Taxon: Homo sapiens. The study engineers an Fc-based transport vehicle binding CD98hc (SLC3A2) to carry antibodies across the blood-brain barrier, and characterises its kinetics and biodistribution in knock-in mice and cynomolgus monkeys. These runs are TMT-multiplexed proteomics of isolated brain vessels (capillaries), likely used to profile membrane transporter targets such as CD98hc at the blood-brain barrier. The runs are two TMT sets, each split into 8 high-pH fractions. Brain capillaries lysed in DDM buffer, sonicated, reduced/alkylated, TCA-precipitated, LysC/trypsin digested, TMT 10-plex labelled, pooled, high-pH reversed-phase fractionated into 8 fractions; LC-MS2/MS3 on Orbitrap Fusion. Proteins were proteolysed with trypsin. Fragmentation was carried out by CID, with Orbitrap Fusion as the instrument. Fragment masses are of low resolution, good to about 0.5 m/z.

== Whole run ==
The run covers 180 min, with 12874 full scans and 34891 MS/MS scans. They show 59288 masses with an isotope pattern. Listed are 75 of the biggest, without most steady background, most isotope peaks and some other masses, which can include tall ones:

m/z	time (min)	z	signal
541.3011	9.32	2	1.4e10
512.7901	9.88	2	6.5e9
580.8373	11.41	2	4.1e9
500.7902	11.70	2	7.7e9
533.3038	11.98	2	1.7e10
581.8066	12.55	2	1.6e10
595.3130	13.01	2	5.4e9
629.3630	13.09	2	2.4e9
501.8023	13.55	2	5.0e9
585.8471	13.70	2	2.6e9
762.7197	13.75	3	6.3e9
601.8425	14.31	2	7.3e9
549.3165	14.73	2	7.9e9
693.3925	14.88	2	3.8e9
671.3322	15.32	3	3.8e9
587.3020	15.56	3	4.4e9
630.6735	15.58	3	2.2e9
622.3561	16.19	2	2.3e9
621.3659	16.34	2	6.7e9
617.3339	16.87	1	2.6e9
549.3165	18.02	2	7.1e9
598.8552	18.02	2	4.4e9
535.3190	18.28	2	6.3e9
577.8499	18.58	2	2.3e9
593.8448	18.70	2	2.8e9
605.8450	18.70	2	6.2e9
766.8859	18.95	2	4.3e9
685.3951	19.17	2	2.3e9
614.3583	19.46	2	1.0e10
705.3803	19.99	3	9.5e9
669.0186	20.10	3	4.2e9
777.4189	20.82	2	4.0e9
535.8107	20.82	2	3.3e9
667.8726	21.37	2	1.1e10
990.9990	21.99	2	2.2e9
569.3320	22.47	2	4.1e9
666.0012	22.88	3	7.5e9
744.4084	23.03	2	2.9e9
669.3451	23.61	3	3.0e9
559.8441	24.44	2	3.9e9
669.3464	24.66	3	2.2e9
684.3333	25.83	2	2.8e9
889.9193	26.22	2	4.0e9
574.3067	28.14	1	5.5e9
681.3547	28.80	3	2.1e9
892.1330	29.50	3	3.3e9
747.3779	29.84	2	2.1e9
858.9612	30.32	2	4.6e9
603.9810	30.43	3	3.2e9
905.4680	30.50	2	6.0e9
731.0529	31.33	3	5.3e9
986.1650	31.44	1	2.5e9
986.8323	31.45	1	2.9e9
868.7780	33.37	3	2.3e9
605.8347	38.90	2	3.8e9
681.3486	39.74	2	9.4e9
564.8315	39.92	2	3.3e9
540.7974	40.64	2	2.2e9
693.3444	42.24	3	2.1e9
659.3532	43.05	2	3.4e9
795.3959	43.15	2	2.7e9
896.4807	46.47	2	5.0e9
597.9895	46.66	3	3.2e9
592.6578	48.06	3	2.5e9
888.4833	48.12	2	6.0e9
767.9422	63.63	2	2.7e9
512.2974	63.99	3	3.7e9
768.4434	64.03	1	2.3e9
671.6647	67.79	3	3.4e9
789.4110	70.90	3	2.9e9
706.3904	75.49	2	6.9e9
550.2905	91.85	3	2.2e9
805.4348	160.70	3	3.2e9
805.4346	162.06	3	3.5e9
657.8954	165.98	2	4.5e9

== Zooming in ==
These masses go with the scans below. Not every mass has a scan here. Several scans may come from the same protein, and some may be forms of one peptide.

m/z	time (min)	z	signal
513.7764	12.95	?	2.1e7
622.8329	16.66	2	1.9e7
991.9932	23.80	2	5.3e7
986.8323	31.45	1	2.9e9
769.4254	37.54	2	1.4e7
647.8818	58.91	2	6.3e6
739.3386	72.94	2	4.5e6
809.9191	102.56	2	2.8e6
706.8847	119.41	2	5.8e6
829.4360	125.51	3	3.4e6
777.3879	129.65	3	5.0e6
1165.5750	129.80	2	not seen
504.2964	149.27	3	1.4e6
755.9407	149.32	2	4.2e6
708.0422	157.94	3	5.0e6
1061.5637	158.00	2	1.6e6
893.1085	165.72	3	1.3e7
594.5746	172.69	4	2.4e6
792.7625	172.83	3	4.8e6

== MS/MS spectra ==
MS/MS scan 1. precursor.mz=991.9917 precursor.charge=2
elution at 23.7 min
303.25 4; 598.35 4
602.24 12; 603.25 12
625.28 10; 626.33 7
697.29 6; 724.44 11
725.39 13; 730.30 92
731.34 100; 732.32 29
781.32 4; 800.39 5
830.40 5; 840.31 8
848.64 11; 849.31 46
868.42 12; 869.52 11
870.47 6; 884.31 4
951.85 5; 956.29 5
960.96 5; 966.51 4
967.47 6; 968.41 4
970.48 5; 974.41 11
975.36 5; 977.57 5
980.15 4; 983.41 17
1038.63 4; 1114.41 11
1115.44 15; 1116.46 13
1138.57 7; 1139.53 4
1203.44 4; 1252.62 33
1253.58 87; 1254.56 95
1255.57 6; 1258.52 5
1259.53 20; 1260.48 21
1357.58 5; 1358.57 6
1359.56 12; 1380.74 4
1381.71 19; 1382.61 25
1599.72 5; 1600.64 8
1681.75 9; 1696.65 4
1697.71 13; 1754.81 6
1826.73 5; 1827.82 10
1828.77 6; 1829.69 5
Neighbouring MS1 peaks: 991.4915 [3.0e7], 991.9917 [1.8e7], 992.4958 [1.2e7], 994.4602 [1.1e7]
Explained peaks: no ion series assigned
Possible identities: no reliable match

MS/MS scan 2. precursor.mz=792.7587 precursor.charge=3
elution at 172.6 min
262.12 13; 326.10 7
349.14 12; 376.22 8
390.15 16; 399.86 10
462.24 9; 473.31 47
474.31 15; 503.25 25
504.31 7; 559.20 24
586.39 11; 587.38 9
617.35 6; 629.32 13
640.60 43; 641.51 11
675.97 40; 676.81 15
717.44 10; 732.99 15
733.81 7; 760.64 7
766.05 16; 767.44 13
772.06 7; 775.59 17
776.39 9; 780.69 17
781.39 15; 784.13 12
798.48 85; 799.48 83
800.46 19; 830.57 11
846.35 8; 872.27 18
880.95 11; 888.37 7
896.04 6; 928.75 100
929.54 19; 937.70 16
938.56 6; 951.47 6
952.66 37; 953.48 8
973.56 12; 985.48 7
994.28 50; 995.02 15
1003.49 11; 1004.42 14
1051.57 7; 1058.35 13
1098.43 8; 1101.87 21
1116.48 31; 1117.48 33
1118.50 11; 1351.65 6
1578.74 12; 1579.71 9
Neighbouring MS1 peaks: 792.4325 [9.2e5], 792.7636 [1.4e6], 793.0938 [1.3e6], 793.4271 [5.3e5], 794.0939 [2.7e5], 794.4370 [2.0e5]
Explained peaks: 376.22 (y1+), 473.31 (y2+), 586.39 (y3+), 798.48 (y5+), 399.86 (y5++), 559.20 (b3+), 888.37 (b6+), 1003.49 (b7+), 1116.48 (b8+), 640.60 (b9++), 675.97 (b10++), 1578.74 (b12+), 896.04 (b14++), 952.66 (b15++), 985.48 (b7-H2O+), 1098.43 (b8-H2O+), 474.31 (y2+ isotope), 1579.71 (b12+ isotope)
Possible identities:
#1 (tmt)-AEESIEDIYAN(deam)IPDLPK(tmt) [0.70]

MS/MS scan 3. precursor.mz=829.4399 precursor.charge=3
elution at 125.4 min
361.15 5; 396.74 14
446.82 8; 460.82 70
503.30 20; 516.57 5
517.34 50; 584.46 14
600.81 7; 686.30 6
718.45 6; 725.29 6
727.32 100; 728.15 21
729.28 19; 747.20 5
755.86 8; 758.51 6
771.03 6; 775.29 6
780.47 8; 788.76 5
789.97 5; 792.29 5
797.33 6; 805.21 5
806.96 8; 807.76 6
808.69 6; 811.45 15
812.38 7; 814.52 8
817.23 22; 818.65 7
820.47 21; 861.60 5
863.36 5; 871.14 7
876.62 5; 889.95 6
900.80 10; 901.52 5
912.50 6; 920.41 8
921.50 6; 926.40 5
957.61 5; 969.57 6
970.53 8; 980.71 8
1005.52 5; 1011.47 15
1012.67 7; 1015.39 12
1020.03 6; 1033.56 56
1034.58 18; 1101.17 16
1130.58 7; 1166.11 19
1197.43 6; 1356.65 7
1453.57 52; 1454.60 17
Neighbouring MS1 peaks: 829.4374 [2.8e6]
Explained peaks: 686.30 (y6+), 1015.39 (y9+), 1453.57 (y13+), 727.32 (y13++), 584.46 (b3+), 361.15 (b4++), 792.29 (b5+), 396.74 (b5++), 920.41 (b6+), 460.82 (b6++), 1033.56 (b7+), 517.34 (b7++), 900.80 (b14++), 957.61 (b15++), 1166.11 (b19++), 921.50 (b6+ isotope), 1034.58 (b7+ isotope), 1454.60 (y13+ isotope)
Possible identities:
#1 (tmt)-LIQHAQIPPEDSEIITNMAH [0.99]

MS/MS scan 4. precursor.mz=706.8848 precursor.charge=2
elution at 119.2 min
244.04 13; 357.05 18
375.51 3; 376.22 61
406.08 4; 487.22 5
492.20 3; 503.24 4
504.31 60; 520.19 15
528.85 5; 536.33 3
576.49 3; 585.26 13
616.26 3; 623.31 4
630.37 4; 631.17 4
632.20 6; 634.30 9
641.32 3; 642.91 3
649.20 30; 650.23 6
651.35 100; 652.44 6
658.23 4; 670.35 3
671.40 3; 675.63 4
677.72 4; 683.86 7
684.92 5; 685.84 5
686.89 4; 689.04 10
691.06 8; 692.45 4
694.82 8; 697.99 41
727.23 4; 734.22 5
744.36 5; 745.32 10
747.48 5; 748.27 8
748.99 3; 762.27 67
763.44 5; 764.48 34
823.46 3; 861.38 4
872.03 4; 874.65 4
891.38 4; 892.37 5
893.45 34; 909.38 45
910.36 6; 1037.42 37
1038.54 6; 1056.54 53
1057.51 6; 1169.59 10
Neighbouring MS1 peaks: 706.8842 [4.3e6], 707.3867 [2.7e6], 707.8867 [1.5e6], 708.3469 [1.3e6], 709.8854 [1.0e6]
Explained peaks: 376.22 (y1+), 536.33 (y2+), 651.35 (y3+), 487.22 (b2+), 634.30 (b3+), 1037.42 (b7+), 909.38 (y6-NH3+), 616.26 (b3-H2O+), 744.36 (b5-H2O+), 745.32 (b5-NH3+), 762.27 (b5+ or y5-NH3+), 697.99 (parent-H2O++), 652.44 (y3+ isotope), 910.36 (y6-NH3+ isotope), 1038.54 (b7+ isotope)
Possible identities:
#1 K(tmt)EFGADC(cam)K(tmt) [0.45]

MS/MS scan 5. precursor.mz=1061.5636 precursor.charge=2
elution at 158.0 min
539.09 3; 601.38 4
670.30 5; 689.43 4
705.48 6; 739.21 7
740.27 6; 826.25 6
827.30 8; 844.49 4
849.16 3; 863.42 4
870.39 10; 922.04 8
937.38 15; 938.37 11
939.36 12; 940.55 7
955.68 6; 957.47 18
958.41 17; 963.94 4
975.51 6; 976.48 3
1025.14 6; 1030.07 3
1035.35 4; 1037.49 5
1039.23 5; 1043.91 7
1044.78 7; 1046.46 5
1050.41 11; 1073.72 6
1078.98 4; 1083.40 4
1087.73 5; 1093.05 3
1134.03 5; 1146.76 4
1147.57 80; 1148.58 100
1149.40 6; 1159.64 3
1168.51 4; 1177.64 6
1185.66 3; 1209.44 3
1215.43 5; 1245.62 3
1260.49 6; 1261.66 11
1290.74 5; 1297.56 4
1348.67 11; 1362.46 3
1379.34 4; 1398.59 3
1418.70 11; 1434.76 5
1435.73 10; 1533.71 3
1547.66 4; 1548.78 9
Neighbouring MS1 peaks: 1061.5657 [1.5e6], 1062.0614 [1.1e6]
Explained peaks: 937.38 (y6+), 1050.41 (y7+), 1147.57 (y8+), 1260.49 (y9+), 1434.76 (y11+), 1547.66 (y12+), 975.51 (b10+), 1185.66 (b12+), 670.30 (b7-H2O+), 957.47 (b10-H2O+), 938.37 (y6+ isotope), 976.48 (b10+ isotope)
Possible identities:
#1 TGESTVLSSIPLPSDDFK(tmt) [0.90]

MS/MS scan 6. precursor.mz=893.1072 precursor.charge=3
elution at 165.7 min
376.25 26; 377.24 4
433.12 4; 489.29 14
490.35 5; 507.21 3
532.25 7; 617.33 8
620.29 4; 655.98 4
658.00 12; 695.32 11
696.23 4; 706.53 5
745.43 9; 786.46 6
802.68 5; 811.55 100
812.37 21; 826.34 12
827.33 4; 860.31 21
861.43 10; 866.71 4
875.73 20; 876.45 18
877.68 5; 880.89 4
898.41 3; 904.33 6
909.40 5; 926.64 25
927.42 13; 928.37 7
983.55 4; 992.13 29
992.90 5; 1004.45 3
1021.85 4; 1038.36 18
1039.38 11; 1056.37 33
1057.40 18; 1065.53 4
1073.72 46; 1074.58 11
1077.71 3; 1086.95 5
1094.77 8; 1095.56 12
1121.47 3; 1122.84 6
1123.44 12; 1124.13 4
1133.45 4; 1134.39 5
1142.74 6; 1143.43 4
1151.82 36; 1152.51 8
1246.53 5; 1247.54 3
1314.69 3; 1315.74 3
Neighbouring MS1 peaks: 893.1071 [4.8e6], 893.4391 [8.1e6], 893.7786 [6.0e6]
Explained peaks: 376.25 (y1+), 489.29 (y2+), 617.33 (y3+), 745.43 (y4+), 1004.45 (y6+), 811.55 (y11++), 875.73 (y12++), 926.64 (y13++), 992.13 (y14++), 1073.72 (y15++), 1123.44 (y16++), 433.12 (b4+), 532.25 (b5+), 695.32 (b6+), 826.34 (b7+), 1056.37 (b9+), 1094.77 (b18++), 1151.82 (b19++), 909.40 (b8-H2O+), 1038.36 (b9-H2O+), 377.24 (y1+ isotope), 490.35 (y2+ isotope), 696.23 (b6+ isotope), 827.33 (b7+ isotope), 1039.38 (b9-H2O+ isotope), 1057.40 (b9+ isotope)
Possible identities:
#1 GFEVVYMTEPIDEYC(cam)VQQLK(tmt) [0.99]

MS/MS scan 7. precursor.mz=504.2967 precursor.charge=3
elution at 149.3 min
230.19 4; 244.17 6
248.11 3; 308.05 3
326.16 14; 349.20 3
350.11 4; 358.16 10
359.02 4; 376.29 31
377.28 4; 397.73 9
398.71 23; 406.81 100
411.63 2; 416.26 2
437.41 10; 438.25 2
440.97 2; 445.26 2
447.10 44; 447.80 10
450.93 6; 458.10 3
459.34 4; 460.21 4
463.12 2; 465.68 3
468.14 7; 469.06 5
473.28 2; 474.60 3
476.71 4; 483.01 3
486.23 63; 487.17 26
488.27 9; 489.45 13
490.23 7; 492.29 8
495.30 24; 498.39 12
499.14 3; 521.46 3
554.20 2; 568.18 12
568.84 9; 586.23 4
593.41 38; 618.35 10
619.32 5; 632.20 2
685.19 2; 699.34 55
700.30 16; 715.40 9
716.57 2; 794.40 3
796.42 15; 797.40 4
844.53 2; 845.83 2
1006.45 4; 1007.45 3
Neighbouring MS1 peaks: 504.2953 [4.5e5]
Explained peaks: 376.29 (y1+), 618.35 (y3+), 715.40 (y4+), 406.81 (y5++), 593.41 (y8++), 326.16 (b3+), 586.23 (b5+), 699.34 (b6+), 796.42 (b7+), 398.71 (b7++), 447.10 (b8++), 1006.45 (b9+), 397.73 (y5-H2O++), 358.16 (y4++ or y1-H2O+), 568.18 (b10++ or b5-H2O+), 498.39 (parent-H2O+++), 377.28 (y1+ isotope), 619.32 (y3+ isotope), 700.30 (b6+ isotope), 716.57 (y4+ isotope), 797.40 (b7+ isotope), 1007.45 (b9+ isotope)
Possible identities:
#1 DPIPYLPPLEK(tmt) [0.99]

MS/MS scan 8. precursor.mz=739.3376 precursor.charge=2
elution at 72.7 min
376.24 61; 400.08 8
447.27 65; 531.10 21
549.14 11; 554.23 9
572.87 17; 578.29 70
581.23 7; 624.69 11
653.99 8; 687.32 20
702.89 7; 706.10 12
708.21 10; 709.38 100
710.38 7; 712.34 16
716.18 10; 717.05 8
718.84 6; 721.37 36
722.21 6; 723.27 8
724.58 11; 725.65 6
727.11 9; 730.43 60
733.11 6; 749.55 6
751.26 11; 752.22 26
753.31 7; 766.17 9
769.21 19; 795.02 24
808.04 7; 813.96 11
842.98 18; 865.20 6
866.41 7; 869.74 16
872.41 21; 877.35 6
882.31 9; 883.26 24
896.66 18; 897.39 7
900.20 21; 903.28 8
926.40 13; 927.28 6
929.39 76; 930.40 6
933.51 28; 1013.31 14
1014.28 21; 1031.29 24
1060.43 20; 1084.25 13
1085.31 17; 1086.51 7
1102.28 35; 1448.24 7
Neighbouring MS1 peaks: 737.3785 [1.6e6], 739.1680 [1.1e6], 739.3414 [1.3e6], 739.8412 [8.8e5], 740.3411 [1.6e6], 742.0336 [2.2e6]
Explained peaks: 376.24 (y1+), 447.27 (y2+), 578.29 (y3+), 709.38 (y4+), 872.41 (y5+), 929.39 (y6+), 1060.43 (y7+), 581.23 (y8++), 624.69 (y9++), 549.14 (b5+), 769.21 (b7+), 900.20 (b8+), 1031.29 (b9+), 1102.28 (b10+), 400.08 (b4-H2O+), 531.10 (b5-H2O+), 751.26 (b7-H2O+), 752.22 (b7-NH3+), 882.31 (b8-H2O+), 883.26 (b8-NH3+), 1013.31 (b9-H2O+), 1014.28 (b9-NH3+), 1084.25 (b10-H2O+), 1085.31 (b10-NH3+), 730.43 (parent-H2O++), 710.38 (y4+ isotope), 753.31 (b7-NH3+ isotope), 930.40 (y6+ isotope), 1086.51 (b10-NH3+ isotope)
Possible identities:
#1 DNSTMGYMMAK(tmt) [0.99]

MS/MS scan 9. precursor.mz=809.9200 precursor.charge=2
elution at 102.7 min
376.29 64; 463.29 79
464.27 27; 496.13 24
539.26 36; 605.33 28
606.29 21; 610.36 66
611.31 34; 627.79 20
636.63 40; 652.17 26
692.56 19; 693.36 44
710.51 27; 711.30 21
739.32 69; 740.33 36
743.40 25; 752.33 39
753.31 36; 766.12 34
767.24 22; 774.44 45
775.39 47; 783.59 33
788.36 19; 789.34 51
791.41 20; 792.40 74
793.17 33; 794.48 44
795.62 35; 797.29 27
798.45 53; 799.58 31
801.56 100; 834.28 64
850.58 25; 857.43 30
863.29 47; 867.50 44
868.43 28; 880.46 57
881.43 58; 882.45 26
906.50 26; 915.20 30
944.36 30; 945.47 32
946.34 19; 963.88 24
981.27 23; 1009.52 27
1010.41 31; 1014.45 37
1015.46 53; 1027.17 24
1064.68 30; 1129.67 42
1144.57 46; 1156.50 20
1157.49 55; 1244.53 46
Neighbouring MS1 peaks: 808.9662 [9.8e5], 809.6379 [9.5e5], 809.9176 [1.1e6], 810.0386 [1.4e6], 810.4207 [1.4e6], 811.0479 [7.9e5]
Explained peaks: 376.29 (y1+), 463.29 (y2+), 610.36 (y3+), 739.32 (y4+), 867.50 (y5+), 1014.45 (y6+), 774.44 (y10++), 605.33 (b5+), 752.33 (b6+), 880.46 (b7+), 1009.52 (b8+), 1156.50 (b9+), 464.27 (y2+ isotope), 611.31 (y3+ isotope), 740.33 (y4+ isotope), 868.43 (y5+ isotope)
Possible identities:
#1 AYIQEFQEFSK(tmt) [0.99]

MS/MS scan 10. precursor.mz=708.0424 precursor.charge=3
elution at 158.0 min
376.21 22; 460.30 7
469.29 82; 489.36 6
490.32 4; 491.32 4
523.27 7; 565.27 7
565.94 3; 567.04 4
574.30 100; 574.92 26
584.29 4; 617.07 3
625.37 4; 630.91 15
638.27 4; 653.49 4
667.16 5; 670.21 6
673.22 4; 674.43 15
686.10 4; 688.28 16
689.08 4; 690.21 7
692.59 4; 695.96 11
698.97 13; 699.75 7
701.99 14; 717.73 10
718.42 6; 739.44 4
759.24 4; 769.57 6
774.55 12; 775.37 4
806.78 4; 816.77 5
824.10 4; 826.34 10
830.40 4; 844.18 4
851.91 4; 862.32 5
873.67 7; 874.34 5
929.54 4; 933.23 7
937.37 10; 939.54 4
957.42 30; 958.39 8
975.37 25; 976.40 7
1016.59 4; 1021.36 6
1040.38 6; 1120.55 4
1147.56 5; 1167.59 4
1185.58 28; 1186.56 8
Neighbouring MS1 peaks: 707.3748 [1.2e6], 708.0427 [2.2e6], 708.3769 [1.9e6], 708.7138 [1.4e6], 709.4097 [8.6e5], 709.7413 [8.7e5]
Same neutral mass as scan 5, at another charge and at about the same time. Shared peaks include scan 5's b10+, b12+, y6+ and y8+.
Explained peaks: 376.21 (y1+), 523.27 (y2+), 638.27 (y3+), 937.37 (y6+), 469.29 (y6++), 1147.56 (y8+), 574.30 (y8++), 630.91 (y9++), 674.43 (y10++), 717.73 (y11++), 774.55 (y12++), 688.28 (b7+), 862.32 (b9+), 975.37 (b10+), 1185.58 (b12+), 670.21 (b7-H2O+), 957.42 (b10-H2O+), 1167.59 (b12-H2O+), 701.99 (parent-H2O+++), 958.39 (b10-H2O+ isotope), 976.40 (b10+ isotope), 1186.56 (b12+ isotope)
Possible identities:
#1 TGESTVLSSIPLPSDDFK(tmt) [0.99]

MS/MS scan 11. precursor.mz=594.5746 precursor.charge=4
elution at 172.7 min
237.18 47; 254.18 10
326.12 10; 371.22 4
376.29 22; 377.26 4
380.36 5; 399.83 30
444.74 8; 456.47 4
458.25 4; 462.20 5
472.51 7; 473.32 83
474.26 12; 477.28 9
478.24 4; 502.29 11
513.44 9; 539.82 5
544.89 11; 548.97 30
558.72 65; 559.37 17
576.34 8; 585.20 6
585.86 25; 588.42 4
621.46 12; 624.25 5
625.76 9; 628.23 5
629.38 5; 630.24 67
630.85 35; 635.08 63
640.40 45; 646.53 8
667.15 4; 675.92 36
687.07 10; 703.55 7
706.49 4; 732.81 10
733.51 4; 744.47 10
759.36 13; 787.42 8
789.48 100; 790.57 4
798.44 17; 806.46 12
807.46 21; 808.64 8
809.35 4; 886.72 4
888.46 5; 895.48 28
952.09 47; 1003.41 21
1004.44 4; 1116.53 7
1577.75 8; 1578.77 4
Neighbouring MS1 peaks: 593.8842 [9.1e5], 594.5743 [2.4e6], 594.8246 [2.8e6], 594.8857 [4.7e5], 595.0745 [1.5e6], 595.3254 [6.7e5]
Explained peaks: 376.29 (y1+), 473.32 (y2+), 237.18 (y2++), 798.44 (y5+), 399.83 (y5++), 513.44 (y7++), 548.97 (y8++), 630.24 (y9++), 687.07 (y10++), 744.47 (y11++), 759.36 (b5+), 888.46 (b6+), 444.74 (b6++), 1003.41 (b7+), 502.29 (b7++), 1116.53 (b8+), 558.72 (b8++), 640.40 (b9++), 675.92 (b10++), 732.81 (b11++), 1577.75 (b12+), 789.48 (b12++), 895.48 (b14++), 952.09 (b15++), 539.82 (y8-H2O++), 621.46 (y9-H2O++), 628.23 (b4-H2O+), 377.26 (y1+ isotope), 474.26 (y2+ isotope), 1004.44 (b7+ isotope), 1578.77 (b12+ isotope)
Possible identities:
#1 (tmt)-AEESIEDIYANIPDLPK(tmt) [0.99]

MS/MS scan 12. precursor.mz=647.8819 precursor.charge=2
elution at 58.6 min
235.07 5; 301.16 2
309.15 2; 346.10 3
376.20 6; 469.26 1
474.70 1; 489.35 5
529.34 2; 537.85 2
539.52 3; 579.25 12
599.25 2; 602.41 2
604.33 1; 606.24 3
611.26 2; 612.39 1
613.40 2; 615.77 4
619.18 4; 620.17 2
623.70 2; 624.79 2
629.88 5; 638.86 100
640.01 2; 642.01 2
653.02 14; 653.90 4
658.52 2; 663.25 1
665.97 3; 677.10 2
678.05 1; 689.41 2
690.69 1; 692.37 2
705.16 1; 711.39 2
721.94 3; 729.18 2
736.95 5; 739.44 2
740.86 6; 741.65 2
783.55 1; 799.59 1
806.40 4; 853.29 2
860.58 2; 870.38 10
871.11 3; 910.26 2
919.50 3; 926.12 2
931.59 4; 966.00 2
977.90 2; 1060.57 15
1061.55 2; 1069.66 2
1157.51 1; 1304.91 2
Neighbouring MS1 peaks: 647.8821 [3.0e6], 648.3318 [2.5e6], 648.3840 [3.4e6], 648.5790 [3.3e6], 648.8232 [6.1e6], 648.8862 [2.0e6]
Explained peaks: 376.20 (y1+), 489.35 (y2+), 602.41 (y3+), 689.41 (y4+), 931.59 (y6+), 1060.57 (y7+), 579.25 (y8++), 235.07 (b2+), 606.24 (b5+), 806.40 (b7+), 919.50 (b8+), 346.10 (b3-H2O+), 638.86 (parent-H2O++), 1061.55 (y7+ isotope)
Possible identities:
#1 HPEELSLLK(tmt) [0.99]

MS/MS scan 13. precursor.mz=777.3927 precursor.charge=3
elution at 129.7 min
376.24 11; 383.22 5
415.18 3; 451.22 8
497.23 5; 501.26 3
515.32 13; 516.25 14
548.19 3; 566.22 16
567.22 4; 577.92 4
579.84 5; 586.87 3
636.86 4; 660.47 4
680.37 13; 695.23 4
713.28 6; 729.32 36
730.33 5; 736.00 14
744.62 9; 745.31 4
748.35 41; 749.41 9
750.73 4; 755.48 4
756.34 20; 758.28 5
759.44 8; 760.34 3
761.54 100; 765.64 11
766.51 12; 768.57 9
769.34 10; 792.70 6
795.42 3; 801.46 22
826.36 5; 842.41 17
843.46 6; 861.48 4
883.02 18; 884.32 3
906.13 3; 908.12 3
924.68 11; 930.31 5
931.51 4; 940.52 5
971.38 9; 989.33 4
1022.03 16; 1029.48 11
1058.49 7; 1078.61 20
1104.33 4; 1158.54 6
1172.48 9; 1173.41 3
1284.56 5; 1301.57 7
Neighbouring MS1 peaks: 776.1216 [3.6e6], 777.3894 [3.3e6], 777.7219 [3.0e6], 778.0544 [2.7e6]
Explained peaks: 451.22 (y3+), 566.22 (y4+), 729.32 (y5+), 842.41 (y6+), 971.38 (y7+), 1058.49 (y8+), 1172.48 (y9+), 586.87 (y9++), 1301.57 (y10+), 415.18 (b2+), 516.25 (b3+), 930.31 (b7+), 1029.48 (b8+), 515.32 (b8++), 1158.54 (b9+), 579.84 (b9++), 636.86 (b10++), 680.37 (b11++), 744.62 (b12++), 801.46 (b13++), 883.02 (b14++), 940.52 (b15++), 1022.03 (b16++), 1078.61 (b17++), 548.19 (y4-H2O+), 758.28 (b5-H2O+), 736.00 (b12-H2O++), 748.35 (a5+), 769.34 (y13-NH3++ or y13-H2O++), 567.22 (y4+ isotope), 730.33 (y5+ isotope), 843.46 (y6+ isotope), 1173.41 (y9+ isotope)
Possible identities:
#1 (tmt)-GQTPYPGVENSEIYDYLR [0.90]

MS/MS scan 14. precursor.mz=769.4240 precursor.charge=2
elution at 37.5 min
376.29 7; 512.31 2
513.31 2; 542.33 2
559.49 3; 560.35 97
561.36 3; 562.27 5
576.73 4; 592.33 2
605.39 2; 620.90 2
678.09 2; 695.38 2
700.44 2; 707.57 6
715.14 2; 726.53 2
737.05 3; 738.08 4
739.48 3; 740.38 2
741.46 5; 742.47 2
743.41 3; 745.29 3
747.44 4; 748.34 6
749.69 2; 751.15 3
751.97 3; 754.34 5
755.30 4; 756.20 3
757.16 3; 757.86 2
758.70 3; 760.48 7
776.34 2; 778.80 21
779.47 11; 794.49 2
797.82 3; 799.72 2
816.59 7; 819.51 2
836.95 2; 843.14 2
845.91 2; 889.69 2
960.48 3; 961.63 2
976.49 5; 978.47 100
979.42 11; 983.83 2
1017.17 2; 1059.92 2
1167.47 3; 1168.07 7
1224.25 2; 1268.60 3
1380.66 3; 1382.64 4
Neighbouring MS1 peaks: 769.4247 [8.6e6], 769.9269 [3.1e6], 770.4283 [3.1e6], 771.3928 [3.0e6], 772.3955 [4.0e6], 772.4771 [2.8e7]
Explained peaks: 376.29 (y1+), 560.35 (y3+), 976.49 (y7+), 1268.60 (y9+), 562.27 (b4+), 978.47 (b8+), 542.33 (y3-H2O+), 745.29 (b6-NH3+), 960.48 (b8-H2O+), 760.48 (parent-H2O++), 561.36 (y3+ isotope), 961.63 (b8-H2O+ isotope), 979.42 (b8+ isotope)
Possible identities:
#1 IRYESLTDPSK(tmt) [0.99]

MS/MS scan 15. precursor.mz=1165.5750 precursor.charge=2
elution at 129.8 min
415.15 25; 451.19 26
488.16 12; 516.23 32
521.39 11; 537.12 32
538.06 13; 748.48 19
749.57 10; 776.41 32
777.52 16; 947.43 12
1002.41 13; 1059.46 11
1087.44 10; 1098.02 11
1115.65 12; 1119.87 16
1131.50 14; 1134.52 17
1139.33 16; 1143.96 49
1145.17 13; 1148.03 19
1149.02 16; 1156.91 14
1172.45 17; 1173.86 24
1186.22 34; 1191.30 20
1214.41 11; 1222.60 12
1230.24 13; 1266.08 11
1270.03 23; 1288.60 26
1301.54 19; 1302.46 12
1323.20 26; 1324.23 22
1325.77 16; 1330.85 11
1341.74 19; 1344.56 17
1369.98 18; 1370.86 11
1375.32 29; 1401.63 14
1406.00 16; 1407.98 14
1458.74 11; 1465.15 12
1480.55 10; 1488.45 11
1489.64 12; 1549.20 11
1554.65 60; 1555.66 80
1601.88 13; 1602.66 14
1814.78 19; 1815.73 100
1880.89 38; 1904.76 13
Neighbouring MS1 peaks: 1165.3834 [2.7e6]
The same neutral mass as scan 13, at another charge and at about the same time. Shared peaks include that scan's b2+, b3+, y3+, y9+ and y10+.
Explained peaks: 451.19 (y3+), 1172.45 (y9+), 1301.54 (y10+), 1554.65 (y13+), 1814.78 (y15+), 415.15 (b2+), 516.23 (b3+), 776.41 (b5+), 1601.88 (b13+), 488.16 (a3+), 777.52 (b5+ isotope), 1302.46 (y10+ isotope)
Possible identities:
#1 (tmt)-GQTPYPGVENSEIYDYLR [0.90]

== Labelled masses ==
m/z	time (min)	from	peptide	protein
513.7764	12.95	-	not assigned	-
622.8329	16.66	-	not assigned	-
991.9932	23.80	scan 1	not assigned	-
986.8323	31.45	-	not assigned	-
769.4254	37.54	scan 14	IRYESLTDPSK(tmt)	HSP90AB1 (or a close relative)
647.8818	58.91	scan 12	HPEELSLLK(tmt)	FERMT2
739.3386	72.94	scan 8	DNSTMGYMMAK(tmt)	HSP90AB1 (or a close relative)
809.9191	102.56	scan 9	AYIQEFQEFSK(tmt)	OLFML1
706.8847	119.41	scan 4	K(tmt)EFGADC(cam)K(tmt) (only a guess)	MDK, if the peptide is right
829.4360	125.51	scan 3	(tmt)-LIQHAQIPPEDSEIITNMAH	STXBP1
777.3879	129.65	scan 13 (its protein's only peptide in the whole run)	(tmt)-GQTPYPGVENSEIYDYLR	AXL (rests on one peptide)
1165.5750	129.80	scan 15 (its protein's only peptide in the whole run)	(tmt)-GQTPYPGVENSEIYDYLR	AXL (rests on one peptide)
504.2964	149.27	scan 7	DPIPYLPPLEK(tmt)	SNRNP70
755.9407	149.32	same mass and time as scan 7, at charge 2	DPIPYLPPLEK(tmt)	SNRNP70
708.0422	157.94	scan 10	TGESTVLSSIPLPSDDFK(tmt)	PALMD
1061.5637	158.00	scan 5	TGESTVLSSIPLPSDDFK(tmt)	PALMD
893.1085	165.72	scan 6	GFEVVYMTEPIDEYC(cam)VQQLK(tmt)	HSP90AB1 (or a close relative)
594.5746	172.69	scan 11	(tmt)-AEESIEDIYANIPDLPK(tmt)	PALMD
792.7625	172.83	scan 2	(tmt)-AEESIEDIYAN(deam)IPDLPK(tmt) (uncertain)	PALMD, if the peptide is right

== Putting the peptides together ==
- Scans 5, 10 and 11: 2 peptides of Palmdelphin (PALMD, Q9NP74). These scans cover residues 132-148 and 186-203 of its 551 residues. Scan 2 may belong here too.
- Scans 6, 8 and 14: 3 peptides of Heat shock protein HSP 90-beta (HSP90AB1, P08238). These scans cover residues 54-64, 507-526 and 613-623 of its 724 residues. Each could also come from a close relative.